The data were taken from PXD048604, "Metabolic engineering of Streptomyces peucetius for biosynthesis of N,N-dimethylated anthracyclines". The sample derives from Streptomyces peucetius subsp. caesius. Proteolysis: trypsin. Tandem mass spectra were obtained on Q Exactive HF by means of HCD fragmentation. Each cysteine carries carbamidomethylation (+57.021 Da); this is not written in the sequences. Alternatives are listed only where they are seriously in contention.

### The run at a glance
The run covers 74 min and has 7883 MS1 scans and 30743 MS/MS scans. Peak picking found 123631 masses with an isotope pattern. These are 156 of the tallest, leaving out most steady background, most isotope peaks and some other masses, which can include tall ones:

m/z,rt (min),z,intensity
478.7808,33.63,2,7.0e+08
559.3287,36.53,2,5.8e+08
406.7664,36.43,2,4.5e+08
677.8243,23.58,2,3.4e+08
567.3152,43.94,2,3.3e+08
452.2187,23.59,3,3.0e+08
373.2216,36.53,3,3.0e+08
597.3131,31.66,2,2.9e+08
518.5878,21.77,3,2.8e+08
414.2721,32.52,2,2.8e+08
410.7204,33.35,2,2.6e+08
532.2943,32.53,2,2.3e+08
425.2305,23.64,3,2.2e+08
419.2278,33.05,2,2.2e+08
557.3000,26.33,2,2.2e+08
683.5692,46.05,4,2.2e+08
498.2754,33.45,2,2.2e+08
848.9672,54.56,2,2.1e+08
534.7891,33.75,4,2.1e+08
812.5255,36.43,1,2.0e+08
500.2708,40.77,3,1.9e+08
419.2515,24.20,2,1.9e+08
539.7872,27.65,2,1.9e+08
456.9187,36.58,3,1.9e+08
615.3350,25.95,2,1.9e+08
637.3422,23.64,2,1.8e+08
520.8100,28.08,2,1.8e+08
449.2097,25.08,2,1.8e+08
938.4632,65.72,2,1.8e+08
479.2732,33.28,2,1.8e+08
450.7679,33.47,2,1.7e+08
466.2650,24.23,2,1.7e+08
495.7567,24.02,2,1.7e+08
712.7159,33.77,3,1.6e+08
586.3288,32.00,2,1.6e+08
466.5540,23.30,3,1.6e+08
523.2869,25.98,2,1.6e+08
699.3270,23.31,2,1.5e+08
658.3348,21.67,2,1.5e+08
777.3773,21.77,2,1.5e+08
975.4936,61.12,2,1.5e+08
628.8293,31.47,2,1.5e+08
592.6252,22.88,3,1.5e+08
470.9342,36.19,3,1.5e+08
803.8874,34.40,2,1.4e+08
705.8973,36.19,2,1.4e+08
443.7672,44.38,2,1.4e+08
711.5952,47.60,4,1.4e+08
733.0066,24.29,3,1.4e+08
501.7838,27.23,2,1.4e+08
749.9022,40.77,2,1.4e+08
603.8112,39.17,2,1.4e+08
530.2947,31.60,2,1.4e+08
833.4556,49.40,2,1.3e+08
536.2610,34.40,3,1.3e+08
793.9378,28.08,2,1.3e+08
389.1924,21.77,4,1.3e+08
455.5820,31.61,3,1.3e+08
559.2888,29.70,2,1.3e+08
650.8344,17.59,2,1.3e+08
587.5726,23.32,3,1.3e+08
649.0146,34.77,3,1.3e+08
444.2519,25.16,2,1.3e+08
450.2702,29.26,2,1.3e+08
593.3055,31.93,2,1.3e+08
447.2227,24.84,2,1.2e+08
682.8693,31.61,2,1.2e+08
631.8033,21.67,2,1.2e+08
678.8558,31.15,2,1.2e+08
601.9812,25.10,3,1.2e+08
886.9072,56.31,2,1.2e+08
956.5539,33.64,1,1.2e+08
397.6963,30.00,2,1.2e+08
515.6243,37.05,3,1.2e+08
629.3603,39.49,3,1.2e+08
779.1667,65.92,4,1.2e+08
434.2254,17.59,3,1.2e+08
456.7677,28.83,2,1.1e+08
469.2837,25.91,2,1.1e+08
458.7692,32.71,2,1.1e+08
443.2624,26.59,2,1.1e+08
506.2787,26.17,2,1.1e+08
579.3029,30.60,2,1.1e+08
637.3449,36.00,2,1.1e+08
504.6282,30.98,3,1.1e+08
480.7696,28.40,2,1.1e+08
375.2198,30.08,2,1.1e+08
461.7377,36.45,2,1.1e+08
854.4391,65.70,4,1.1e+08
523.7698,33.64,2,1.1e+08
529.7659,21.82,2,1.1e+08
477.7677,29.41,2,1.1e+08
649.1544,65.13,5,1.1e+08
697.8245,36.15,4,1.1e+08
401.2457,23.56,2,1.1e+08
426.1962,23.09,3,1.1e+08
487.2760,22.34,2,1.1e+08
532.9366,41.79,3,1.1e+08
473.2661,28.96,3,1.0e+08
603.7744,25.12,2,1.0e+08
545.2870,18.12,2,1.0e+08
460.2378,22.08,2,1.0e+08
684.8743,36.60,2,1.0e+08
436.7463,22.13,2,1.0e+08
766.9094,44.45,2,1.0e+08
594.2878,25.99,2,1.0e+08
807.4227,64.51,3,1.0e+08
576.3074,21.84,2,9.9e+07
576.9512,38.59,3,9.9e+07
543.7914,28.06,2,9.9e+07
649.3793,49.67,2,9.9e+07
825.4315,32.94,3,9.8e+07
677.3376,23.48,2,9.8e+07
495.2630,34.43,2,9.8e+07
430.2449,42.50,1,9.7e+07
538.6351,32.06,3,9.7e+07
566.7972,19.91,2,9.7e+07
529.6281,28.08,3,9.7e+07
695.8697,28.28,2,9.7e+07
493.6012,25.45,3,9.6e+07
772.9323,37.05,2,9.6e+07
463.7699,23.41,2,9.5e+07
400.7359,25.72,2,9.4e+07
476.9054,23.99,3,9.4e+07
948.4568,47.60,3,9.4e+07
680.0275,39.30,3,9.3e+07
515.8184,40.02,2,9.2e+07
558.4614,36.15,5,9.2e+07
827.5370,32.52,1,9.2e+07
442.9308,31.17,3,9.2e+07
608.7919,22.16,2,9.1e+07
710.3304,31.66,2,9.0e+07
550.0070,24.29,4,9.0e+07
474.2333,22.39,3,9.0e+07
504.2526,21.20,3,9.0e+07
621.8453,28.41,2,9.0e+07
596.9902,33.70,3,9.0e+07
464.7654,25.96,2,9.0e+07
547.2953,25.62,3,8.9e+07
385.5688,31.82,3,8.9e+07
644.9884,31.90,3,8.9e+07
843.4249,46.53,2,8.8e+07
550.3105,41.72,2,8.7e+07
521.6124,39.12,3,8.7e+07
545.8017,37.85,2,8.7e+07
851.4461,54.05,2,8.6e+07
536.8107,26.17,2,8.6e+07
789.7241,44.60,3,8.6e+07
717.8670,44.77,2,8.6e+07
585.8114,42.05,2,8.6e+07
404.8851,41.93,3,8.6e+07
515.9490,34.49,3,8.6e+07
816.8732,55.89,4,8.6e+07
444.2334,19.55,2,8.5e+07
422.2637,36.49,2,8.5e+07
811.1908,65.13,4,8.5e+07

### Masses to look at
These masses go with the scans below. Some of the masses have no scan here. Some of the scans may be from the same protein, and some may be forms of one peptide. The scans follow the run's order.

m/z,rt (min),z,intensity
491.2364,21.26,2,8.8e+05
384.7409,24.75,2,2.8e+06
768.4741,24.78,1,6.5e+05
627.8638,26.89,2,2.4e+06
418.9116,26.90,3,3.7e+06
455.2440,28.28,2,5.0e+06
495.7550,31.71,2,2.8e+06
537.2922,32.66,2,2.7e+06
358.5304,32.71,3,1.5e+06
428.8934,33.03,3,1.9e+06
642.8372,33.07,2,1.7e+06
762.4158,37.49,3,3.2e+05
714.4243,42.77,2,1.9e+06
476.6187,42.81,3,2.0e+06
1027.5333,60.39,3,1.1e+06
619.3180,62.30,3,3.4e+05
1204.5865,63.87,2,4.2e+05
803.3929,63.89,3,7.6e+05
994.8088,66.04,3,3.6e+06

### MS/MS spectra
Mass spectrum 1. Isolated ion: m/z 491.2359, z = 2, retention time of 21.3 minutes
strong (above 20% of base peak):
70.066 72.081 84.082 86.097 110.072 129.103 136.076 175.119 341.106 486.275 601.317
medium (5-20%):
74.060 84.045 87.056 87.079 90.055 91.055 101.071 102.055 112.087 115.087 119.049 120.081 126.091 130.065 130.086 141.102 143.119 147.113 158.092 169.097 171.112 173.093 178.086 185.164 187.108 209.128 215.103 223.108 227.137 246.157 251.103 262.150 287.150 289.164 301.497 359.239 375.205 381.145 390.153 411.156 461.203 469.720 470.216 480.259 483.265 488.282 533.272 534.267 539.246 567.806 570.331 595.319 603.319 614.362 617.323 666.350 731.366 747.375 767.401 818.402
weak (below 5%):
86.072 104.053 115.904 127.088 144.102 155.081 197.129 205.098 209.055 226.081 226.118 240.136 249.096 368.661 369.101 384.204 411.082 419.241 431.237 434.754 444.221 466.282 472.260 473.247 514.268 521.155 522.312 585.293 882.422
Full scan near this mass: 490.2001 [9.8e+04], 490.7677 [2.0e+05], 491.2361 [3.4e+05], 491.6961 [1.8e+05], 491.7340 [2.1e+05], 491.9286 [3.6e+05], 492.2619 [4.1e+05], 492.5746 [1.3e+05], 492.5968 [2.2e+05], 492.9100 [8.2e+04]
Peptide candidates:
* YSNEEALR (prob. 0.99)
Protein: SpoIIE family protein phosphatase (OGH68_27190, A0ABY6ICR1)
Marked peaks: 175.119 is y1 | 359.239 is y3 | 488.282 is y4 | 617.323 is y5 | 731.366 is y6 | 818.402 is y7 | 251.103 is b2 | 158.092 is y1-17 | 223.108 is a2 | 84.045 is E-18 immonium | 86.097 is L/I immonium | 87.056 is N immonium | 102.055 is E immonium | 112.087 is R-17 immonium | 136.076 is Y immonium

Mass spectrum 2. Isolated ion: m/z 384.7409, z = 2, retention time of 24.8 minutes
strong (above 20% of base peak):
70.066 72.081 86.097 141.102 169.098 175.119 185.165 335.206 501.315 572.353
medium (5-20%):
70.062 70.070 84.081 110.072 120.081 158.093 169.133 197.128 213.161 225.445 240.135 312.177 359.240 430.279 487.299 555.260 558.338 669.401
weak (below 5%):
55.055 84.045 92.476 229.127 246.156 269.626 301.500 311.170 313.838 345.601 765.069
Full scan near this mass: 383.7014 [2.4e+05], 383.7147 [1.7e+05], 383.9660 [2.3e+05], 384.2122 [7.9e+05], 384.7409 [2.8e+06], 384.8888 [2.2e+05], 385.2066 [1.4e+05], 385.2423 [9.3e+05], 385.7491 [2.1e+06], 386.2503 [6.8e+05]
Peptide candidates:
* VPAAALAR (prob. 0.99)
Protein: Histidinol dehydrogenase (hisD, A0ABY6IKK9)
Marked peaks: 175.119 is y1 | 246.156 is y2 | 359.240 is y3 | 430.279 is y4 | 501.315 is y5 | 572.353 is y6 | 669.401 is y7 | 335.206 is y7(2+) | 197.128 is b2 | 158.093 is y1-17 | 229.127 is y2-17 | 169.133 is a2 | 141.102 is internal PA-28 | 169.098 is internal PA | 240.135 is internal PAA | 311.170 is internal PAAA | 70.066 is P immonium | 72.081 is V immonium | 86.097 is L/I immonium

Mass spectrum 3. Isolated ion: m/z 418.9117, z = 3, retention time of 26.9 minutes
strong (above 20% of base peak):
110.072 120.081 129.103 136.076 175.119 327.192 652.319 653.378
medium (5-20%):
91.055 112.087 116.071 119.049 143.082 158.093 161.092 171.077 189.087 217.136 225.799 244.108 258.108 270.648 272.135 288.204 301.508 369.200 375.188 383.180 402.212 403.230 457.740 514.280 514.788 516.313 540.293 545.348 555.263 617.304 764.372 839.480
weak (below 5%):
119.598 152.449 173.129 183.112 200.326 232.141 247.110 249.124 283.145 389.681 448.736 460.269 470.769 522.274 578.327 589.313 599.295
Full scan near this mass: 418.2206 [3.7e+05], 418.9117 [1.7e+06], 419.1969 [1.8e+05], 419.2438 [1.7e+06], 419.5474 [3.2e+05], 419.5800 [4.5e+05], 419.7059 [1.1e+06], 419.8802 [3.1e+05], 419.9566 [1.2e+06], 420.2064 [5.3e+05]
Peptide candidates:
* VKSTSVHIDRL (prob. 0.99)
Marked peaks: 288.204 is y2 | 403.230 is y3 | 516.313 is y4 | 653.378 is y5 | 327.192 is y5(2+) | 839.480 is y7 | 470.769 is y8(2+) | 514.280 is y9(2+) | 578.327 is y10(2+) | 375.188 is internal STSV | 110.072 is H immonium | 112.087 is R-17 immonium
Probable co-eluting peptide: YFEARPYPPGEHGR, 4+, precursor 419.71. Ions: 175.119 is y1 | 232.141 is y2 | 369.200 is y3 | 555.263 is y5 | 652.319 is y6 | 764.372 is b6

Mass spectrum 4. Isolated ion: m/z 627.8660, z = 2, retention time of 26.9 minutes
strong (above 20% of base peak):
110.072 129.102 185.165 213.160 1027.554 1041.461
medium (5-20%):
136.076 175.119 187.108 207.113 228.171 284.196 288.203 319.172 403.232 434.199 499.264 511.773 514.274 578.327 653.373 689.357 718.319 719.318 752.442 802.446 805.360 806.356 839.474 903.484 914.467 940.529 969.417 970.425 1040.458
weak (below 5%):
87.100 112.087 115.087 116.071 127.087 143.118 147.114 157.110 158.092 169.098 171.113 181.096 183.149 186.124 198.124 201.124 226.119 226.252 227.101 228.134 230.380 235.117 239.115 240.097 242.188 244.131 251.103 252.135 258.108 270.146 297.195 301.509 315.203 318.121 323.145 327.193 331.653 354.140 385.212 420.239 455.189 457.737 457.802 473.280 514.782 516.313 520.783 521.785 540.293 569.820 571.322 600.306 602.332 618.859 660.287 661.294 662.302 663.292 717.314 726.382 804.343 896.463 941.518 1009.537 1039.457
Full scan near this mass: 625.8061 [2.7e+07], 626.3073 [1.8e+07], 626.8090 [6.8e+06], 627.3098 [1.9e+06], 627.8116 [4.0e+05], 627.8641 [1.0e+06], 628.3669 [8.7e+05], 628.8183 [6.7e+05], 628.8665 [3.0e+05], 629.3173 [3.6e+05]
Same neutral mass as scan 3, in a different charge state and at about the same time. Shared peaks include that scan's y2, y3, y4, y5, y5(2+), y7, y9(2+) and y10(2+).
Peptide candidates:
* VKSTSVHIDRL (prob. 0.99)
Marked peaks: 288.203 is y2 | 403.232 is y3 | 516.313 is y4 | 653.373 is y5 | 327.193 is y5(2+) | 752.442 is y6 | 839.474 is y7 | 420.239 is y7(2+) | 940.529 is y8 | 1027.554 is y9 | 514.274 is y9(2+) | 578.327 is y10(2+) | 228.171 is b2 | 315.203 is b3 | 1009.537 is y9-18 | 569.820 is y10-17(2+) | 297.195 is b3-18 | 618.859 is parent-18(2+) | 110.072 is H immonium | 112.087 is R-17 immonium

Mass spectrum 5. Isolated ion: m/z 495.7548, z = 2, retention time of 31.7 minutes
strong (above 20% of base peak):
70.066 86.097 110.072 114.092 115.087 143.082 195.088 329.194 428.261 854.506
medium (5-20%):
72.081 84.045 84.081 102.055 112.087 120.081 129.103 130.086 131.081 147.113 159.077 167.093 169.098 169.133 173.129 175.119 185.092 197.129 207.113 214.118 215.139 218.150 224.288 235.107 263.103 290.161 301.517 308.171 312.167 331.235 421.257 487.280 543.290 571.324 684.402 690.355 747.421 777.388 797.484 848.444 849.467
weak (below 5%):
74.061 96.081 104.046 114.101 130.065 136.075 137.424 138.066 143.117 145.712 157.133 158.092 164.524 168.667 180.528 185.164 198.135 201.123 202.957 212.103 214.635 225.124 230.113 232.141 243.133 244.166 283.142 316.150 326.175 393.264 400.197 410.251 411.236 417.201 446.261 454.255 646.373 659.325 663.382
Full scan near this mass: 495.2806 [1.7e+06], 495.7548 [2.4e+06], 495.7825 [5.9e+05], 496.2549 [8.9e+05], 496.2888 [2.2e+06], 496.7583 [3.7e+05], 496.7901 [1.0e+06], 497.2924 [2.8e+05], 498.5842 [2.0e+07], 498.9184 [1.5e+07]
Peptide candidates:
* AAASFDPVGR (prob. 0.99)
Protein: SpoIIE family protein phosphatase (OGH68_27190, A0ABY6ICR1)
Marked peaks: 175.119 is y1 | 232.141 is y2 | 428.261 is y4 | 543.290 is y5 | 690.355 is y6 | 777.388 is y7 | 143.082 is b2 | 214.118 is b3 | 158.092 is y1-17 | 410.251 is y4-18 | 411.236 is y4-17 | 283.142 is b4-18 | 115.087 is a2 | 212.103 is internal AAS-18 | 230.113 is internal AAS | 70.066 is P immonium | 72.081 is V immonium | 112.087 is R-17 immonium | 120.081 is F immonium

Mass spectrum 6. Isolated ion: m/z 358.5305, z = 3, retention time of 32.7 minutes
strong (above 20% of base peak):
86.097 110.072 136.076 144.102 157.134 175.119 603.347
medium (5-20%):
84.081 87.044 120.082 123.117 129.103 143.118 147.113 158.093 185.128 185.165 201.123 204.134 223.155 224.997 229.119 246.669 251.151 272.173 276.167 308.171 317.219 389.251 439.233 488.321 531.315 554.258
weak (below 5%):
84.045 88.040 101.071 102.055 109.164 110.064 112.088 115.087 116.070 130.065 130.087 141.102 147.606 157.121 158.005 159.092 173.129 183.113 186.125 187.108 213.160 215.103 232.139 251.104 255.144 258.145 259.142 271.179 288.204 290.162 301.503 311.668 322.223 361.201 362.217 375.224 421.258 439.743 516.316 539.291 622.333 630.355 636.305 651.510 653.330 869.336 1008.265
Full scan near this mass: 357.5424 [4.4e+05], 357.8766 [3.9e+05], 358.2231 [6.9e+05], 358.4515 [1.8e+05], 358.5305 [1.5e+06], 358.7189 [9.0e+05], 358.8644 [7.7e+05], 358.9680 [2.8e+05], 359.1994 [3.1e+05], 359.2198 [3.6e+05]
Peptide candidates:
* GIHIVDYTR (prob. 0.99)
Protein: Histidinol dehydrogenase (hisD, A0ABY6IKK9)
Marked peaks: 175.119 is y1 | 276.167 is y2 | 439.233 is y3 | 554.258 is y4 | 653.330 is y5 | 308.171 is b3 | 421.258 is b4 | 158.093 is y1-17 | 259.142 is y2-17 | 636.305 is y5-17 | 290.162 is b3-18 | 143.118 is a2 | 185.165 is internal IV-28 | 187.108 is internal VD-28 | 213.160 is internal IV | 215.103 is internal VD | 223.155 is internal IH-28 | 251.151 is internal IH | 86.097 is L/I immonium | 88.040 is D immonium | 110.072 is H immonium | 112.088 is R-17 immonium | 136.076 is Y immonium

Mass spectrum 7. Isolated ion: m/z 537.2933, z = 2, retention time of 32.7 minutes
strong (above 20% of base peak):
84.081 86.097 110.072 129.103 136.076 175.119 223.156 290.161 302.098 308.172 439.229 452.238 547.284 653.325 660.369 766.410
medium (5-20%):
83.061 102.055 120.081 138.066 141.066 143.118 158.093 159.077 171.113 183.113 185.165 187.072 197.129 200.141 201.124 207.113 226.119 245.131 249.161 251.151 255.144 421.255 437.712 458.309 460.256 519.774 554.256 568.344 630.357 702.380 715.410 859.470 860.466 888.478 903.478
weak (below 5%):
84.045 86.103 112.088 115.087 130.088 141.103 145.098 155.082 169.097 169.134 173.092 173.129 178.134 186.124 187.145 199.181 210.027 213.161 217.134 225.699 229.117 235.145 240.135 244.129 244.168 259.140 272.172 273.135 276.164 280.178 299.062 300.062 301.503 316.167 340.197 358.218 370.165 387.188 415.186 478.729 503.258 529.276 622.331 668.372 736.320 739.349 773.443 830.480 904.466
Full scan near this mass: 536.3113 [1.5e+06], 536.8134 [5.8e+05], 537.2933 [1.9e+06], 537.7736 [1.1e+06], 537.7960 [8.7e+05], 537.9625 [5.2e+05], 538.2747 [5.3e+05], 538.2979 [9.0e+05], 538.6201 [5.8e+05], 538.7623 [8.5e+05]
Same neutral mass as scan 6, at another charge and at about the same time. The peaks in common include that scan's b3, b4, y1, y2, y3, y4 and y5.
Peptide candidates:
* GIHIVDYTR (prob. 0.99)
Protein: Histidinol dehydrogenase (hisD, A0ABY6IKK9)
Marked peaks: 175.119 is y1 | 276.164 is y2 | 439.229 is y3 | 554.256 is y4 | 653.325 is y5 | 766.410 is y6 | 903.478 is y7 | 452.238 is y7(2+) | 171.113 is b2 | 308.172 is b3 | 421.255 is b4 | 158.093 is y1-17 | 259.140 is y2-17 | 290.161 is b3-18 | 143.118 is a2 | 280.178 is a3 | 185.165 is internal IV-28 | 213.161 is internal IV | 223.156 is internal IH-28 | 251.151 is internal IH | 86.097 is L/I immonium | 110.072 is H immonium | 112.088 is R-17 immonium | 136.076 is Y immonium

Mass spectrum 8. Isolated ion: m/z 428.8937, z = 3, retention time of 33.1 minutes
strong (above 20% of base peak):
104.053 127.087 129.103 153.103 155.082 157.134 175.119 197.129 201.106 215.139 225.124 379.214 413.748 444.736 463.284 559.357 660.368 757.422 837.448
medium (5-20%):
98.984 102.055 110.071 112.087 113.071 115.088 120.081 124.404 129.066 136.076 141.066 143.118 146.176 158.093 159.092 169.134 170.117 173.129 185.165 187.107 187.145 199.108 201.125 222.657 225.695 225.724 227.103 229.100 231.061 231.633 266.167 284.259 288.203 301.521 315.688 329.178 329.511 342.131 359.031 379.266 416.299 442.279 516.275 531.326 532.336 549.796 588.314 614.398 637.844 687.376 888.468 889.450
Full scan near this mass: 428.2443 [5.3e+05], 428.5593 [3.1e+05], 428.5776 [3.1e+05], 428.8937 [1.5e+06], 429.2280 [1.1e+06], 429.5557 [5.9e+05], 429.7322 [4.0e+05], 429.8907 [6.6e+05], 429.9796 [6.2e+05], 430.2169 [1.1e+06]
Peptide candidates:
* ELGPMPEDKLR (prob. 0.99)
Marked peaks: 175.119 is y1 | 288.203 is y2 | 416.299 is y3 | 531.326 is y4 | 266.167 is y4(2+) | 660.368 is y5 | 757.422 is y6 | 379.214 is y6(2+) | 888.468 is y7 | 444.736 is y7(2+) | 329.178 is y8(3+) | 158.093 is y1-17 | 225.124 is b2-18 | 102.055 is a1 | 215.139 is a2 | 342.131 is internal PED | 104.053 is M immonium | 112.087 is R-17 immonium | 329.511 is y8(3+) isotope

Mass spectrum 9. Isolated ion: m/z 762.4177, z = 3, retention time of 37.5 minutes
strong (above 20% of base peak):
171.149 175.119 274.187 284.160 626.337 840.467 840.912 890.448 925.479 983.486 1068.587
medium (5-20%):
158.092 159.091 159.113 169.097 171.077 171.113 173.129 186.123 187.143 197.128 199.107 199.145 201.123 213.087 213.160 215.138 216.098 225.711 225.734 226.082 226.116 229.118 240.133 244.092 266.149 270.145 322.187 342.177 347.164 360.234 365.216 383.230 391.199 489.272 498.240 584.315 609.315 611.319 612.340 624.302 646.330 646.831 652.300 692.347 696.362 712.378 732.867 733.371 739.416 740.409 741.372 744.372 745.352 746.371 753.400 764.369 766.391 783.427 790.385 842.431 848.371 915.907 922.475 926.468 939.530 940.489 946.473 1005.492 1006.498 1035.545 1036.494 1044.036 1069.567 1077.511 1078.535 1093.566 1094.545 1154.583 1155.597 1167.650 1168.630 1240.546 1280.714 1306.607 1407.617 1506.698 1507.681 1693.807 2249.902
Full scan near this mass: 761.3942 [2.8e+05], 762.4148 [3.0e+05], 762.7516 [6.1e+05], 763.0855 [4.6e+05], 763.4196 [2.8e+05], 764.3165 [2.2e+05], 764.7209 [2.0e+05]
Peptide candidates:
* VVENTGKNYLVEVTLHEGRK (prob. 0.99)
Protein: Pseudouridine synthase (OGH68_07635, A0ABY6I3M3)
Marked peaks: 360.234 is y3 | 489.272 is y4 | 626.337 is y5 | 739.416 is y6 | 840.467 is y7 | 939.530 is y8 | 1068.587 is y9 | 1167.650 is y10 | 584.315 is y10(2+) | 1280.714 is y11 | 1044.036 is y18(2+) | 696.362 is y18(3+) | 1093.566 is y19(2+) | 199.145 is b2 | 842.431 is b8 | 1005.492 is b9 | 609.315 is y5-17 | 1035.545 is y18-17(2+) | 890.448 is b16-17(2+) | 983.486 is b18-17(2+) | 171.149 is a2 | 1006.498 is b9 isotope

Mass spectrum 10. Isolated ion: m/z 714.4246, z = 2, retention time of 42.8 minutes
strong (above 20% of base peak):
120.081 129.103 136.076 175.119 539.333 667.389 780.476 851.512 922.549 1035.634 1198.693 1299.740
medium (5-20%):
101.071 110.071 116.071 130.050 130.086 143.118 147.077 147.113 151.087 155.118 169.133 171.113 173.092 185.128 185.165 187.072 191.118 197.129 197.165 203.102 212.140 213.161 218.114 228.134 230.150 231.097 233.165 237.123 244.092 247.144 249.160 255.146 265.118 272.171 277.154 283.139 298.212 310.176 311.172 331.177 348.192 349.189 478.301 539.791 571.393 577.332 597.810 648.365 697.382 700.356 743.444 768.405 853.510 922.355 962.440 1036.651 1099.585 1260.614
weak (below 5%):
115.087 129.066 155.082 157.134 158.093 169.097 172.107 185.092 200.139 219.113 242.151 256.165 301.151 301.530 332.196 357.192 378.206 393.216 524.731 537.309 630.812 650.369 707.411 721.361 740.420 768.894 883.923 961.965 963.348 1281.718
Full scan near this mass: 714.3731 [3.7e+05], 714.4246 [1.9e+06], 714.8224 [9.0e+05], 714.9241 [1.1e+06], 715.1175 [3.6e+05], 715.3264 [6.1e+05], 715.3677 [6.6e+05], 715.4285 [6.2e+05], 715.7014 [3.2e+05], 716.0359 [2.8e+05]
Peptide candidates:
* KTYLAAIQGPLPR (prob. 0.99)
Protein: Pseudouridine synthase (OGH68_07635, A0ABY6I3M3)
Marked peaks: 175.119 is y1 | 272.171 is y2 | 539.333 is y5 | 667.389 is y6 | 780.476 is y7 | 851.512 is y8 | 922.549 is y9 | 1035.634 is y10 | 1198.693 is y11 | 1299.740 is y12 | 650.369 is y12(2+) | 230.150 is b2 | 393.216 is b3 | 577.332 is b5 | 648.365 is b6 | 158.093 is y1-17 | 255.146 is y2-17 | 1281.718 is y12-18 | 212.140 is b2-18 | 743.444 is b7-18 | 256.165 is internal LAA | 283.139 is internal QGP | 348.192 is internal YLA | 101.071 is Q immonium | 136.076 is Y immonium

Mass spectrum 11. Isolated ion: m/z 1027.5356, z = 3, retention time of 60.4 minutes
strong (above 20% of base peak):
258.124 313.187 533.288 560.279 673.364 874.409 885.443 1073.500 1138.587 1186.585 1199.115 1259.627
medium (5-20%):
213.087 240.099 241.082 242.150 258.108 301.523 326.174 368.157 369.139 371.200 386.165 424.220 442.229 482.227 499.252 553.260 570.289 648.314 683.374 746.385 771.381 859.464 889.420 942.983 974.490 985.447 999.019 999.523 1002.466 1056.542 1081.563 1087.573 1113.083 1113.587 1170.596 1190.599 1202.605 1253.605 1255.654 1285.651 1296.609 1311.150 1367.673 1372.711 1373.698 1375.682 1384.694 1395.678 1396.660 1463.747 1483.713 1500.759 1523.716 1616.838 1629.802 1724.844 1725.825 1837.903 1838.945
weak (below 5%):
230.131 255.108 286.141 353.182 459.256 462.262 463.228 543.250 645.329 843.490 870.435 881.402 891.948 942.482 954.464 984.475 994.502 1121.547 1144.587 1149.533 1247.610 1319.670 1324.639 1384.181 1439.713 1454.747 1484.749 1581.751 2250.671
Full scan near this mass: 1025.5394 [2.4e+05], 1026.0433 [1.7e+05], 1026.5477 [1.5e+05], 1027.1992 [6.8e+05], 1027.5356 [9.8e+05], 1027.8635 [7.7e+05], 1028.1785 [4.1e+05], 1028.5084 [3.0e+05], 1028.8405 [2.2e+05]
Peptide candidates:
* ALQEQLGDLDLTRYPLDGPVPDIPSSNR via the M+1 peak (prob. 0.99)
Marked peaks: 463.228 is y4 | 560.279 is y5 | 673.364 is y6 | 885.443 is y8 | 1081.563 is y10 | 1138.587 is y11 | 1253.605 is y12 | 1463.747 is y14 | 942.482 is y17(2+) | 999.019 is y18(2+) | 1056.542 is y19(2+) | 1113.083 is y20(2+) | 1170.596 is y21(2+) | 1199.115 is y22(2+) | 1255.654 is y23(2+) | 1319.670 is y24(2+) | 313.187 is b3 | 442.229 is b4 | 570.289 is b5 | 683.374 is b6 | 1616.838 is b14 | 543.250 is y5-17 | 1121.547 is y11-17 | 1190.599 is y22-17(2+) | 1311.150 is y24-17(2+) | 1375.682 is y25-17(2+) | 1439.713 is y26-17(2+) | 424.220 is b4-18 | 553.260 is b5-17 | 213.087 is internal PD | 240.099 is internal QE-18 | 242.150 is internal LQ | 258.108 is internal QE | 286.141 is internal LGD | 326.174 is internal PLD | 368.157 is internal QEQ-18 | 386.165 is internal QEQ | 499.252 is internal LQEQ | 942.983 is y17(2+) isotope | 999.523 is y18(2+) isotope | 1113.587 is y20(2+) isotope

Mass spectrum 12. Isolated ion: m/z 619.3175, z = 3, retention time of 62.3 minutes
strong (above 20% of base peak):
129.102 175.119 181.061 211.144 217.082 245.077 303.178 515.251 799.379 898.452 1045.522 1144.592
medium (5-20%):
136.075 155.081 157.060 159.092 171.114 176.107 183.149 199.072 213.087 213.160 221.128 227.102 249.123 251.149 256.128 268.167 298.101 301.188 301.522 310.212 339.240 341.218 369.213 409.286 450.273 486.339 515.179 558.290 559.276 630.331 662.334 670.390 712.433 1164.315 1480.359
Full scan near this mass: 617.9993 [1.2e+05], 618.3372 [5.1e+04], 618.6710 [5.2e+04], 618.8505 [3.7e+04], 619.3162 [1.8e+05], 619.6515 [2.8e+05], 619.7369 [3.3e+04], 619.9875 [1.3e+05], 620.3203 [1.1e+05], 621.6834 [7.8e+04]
Peptide candidates:
* DETGPLVVFVHFPDQR (prob. 0.99)
Marked peaks: 175.119 is y1 | 303.178 is y2 | 515.251 is y4 | 662.334 is y5 | 799.379 is y6 | 898.452 is y7 | 1045.522 is y8 | 1144.592 is y9 | 245.077 is b2 | 249.123 is y4-18(2+) | 217.082 is a2 | 155.081 is internal GP | 183.149 is internal PL-28 | 211.144 is internal PL | 213.087 is internal PD | 213.160 is internal LV | 256.128 is internal TGP | 268.167 is internal GPL | 310.212 is internal PLV | 369.213 is internal TGPL

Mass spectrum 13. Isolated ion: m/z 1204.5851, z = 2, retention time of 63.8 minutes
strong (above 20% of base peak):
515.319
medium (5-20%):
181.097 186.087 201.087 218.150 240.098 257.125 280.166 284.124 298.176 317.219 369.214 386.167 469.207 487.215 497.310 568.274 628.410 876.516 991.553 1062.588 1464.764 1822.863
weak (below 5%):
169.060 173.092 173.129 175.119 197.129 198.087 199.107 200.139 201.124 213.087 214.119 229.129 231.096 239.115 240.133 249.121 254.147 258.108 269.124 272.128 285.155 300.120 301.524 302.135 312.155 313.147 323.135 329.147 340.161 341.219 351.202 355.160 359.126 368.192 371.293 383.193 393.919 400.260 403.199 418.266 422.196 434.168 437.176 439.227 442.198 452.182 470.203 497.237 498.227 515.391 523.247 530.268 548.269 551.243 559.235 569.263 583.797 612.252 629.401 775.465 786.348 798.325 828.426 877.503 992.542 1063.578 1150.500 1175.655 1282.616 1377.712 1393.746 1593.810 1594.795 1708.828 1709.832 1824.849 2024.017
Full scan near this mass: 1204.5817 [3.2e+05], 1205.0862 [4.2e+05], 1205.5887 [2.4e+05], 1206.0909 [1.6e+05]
Peptide candidates:
* NAAETVNDEAW(diox)LADTFIPTVAK (prob. 0.90)
Marked peaks: 218.150 is y2 | 317.219 is y3 | 418.266 is y4 | 515.319 is y5 | 628.410 is y6 | 775.465 is y7 | 876.516 is y8 | 991.553 is y9 | 1062.588 is y10 | 1175.655 is y11 | 1393.746 is y12 | 1464.764 is y13 | 1593.810 is y14 | 1708.828 is y15 | 1822.863 is y16 | 186.087 is b2 | 257.125 is b3 | 386.167 is b4 | 487.215 is b5 | 200.139 is y2-18 | 201.124 is y2-17 | 400.260 is y4-18 | 497.310 is y5-18 | 169.060 is b2-17 | 239.115 is b3-18 | 240.098 is b3-17 | 469.207 is b5-18 | 568.274 is b6-18 | 569.263 is b6-17 | 798.325 is b8-17 | 229.129 is a3 | 173.092 is internal AE-28 | 181.097 is internal PT-18 | 199.107 is internal PT | 201.087 is internal AE | 213.087 is internal ET-18 | 214.119 is internal VN | 231.096 is internal ET | 280.166 is internal PTV-18 | 284.124 is internal AET-18 | 298.176 is internal PTV | 302.135 is internal AET | 329.147 is internal VND | 369.214 is internal PTVA | 403.199 is internal AW(diox)L | 1709.832 is y15 isotope

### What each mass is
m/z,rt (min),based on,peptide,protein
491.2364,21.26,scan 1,YSNEEALR,SpoIIE family protein phosphatase (A0ABY6ICR1)
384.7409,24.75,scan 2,VPAAALAR,hisD
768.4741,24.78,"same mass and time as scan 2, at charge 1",VPAAALAR,hisD
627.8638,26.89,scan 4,VKSTSVHIDRL,-
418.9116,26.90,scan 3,VKSTSVHIDRL,-
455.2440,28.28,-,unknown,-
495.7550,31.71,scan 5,AAASFDPVGR,SpoIIE family protein phosphatase (A0ABY6ICR1)
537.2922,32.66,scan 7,GIHIVDYTR,hisD
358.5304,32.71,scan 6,GIHIVDYTR,hisD
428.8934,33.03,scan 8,ELGPMPEDKLR,-
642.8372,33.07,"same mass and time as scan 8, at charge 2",ELGPMPEDKLR,-
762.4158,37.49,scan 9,VVENTGKNYLVEVTLHEGRK,Pseudouridine synthase (A0ABY6I3M3)
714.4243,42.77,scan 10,KTYLAAIQGPLPR,Pseudouridine synthase (A0ABY6I3M3)
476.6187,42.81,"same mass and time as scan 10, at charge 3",KTYLAAIQGPLPR,Pseudouridine synthase (A0ABY6I3M3)
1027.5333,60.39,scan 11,ALQEQLGDLDLTRYPLDGPVPDIPSSNR via the M+1 peak,-
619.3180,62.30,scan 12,DETGPLVVFVHFPDQR,-
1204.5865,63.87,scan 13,NAAETVNDEAW(diox)LADTFIPTVAK,-
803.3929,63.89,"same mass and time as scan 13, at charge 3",NAAETVNDEAW(diox)LADTFIPTVAK,-
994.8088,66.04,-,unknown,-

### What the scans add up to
- Scans 1 and 5: 2 peptides of SpoIIE family protein phosphatase (OGH68_27190, A0ABY6ICR1). These scans cover residues 19-28 and 422-429 of its 884 residues.
- Scans 2, 6 and 7: 2 peptides of Histidinol dehydrogenase (hisD, A0ABY6IKK9). These scans cover residues 72-79 and 405-413 of its 450 residues.
- Scans 9 and 10: 2 peptides of Pseudouridine synthase (OGH68_07635, A0ABY6I3M3). These scans cover residues 261-273 and 297-316 of its 368 residues.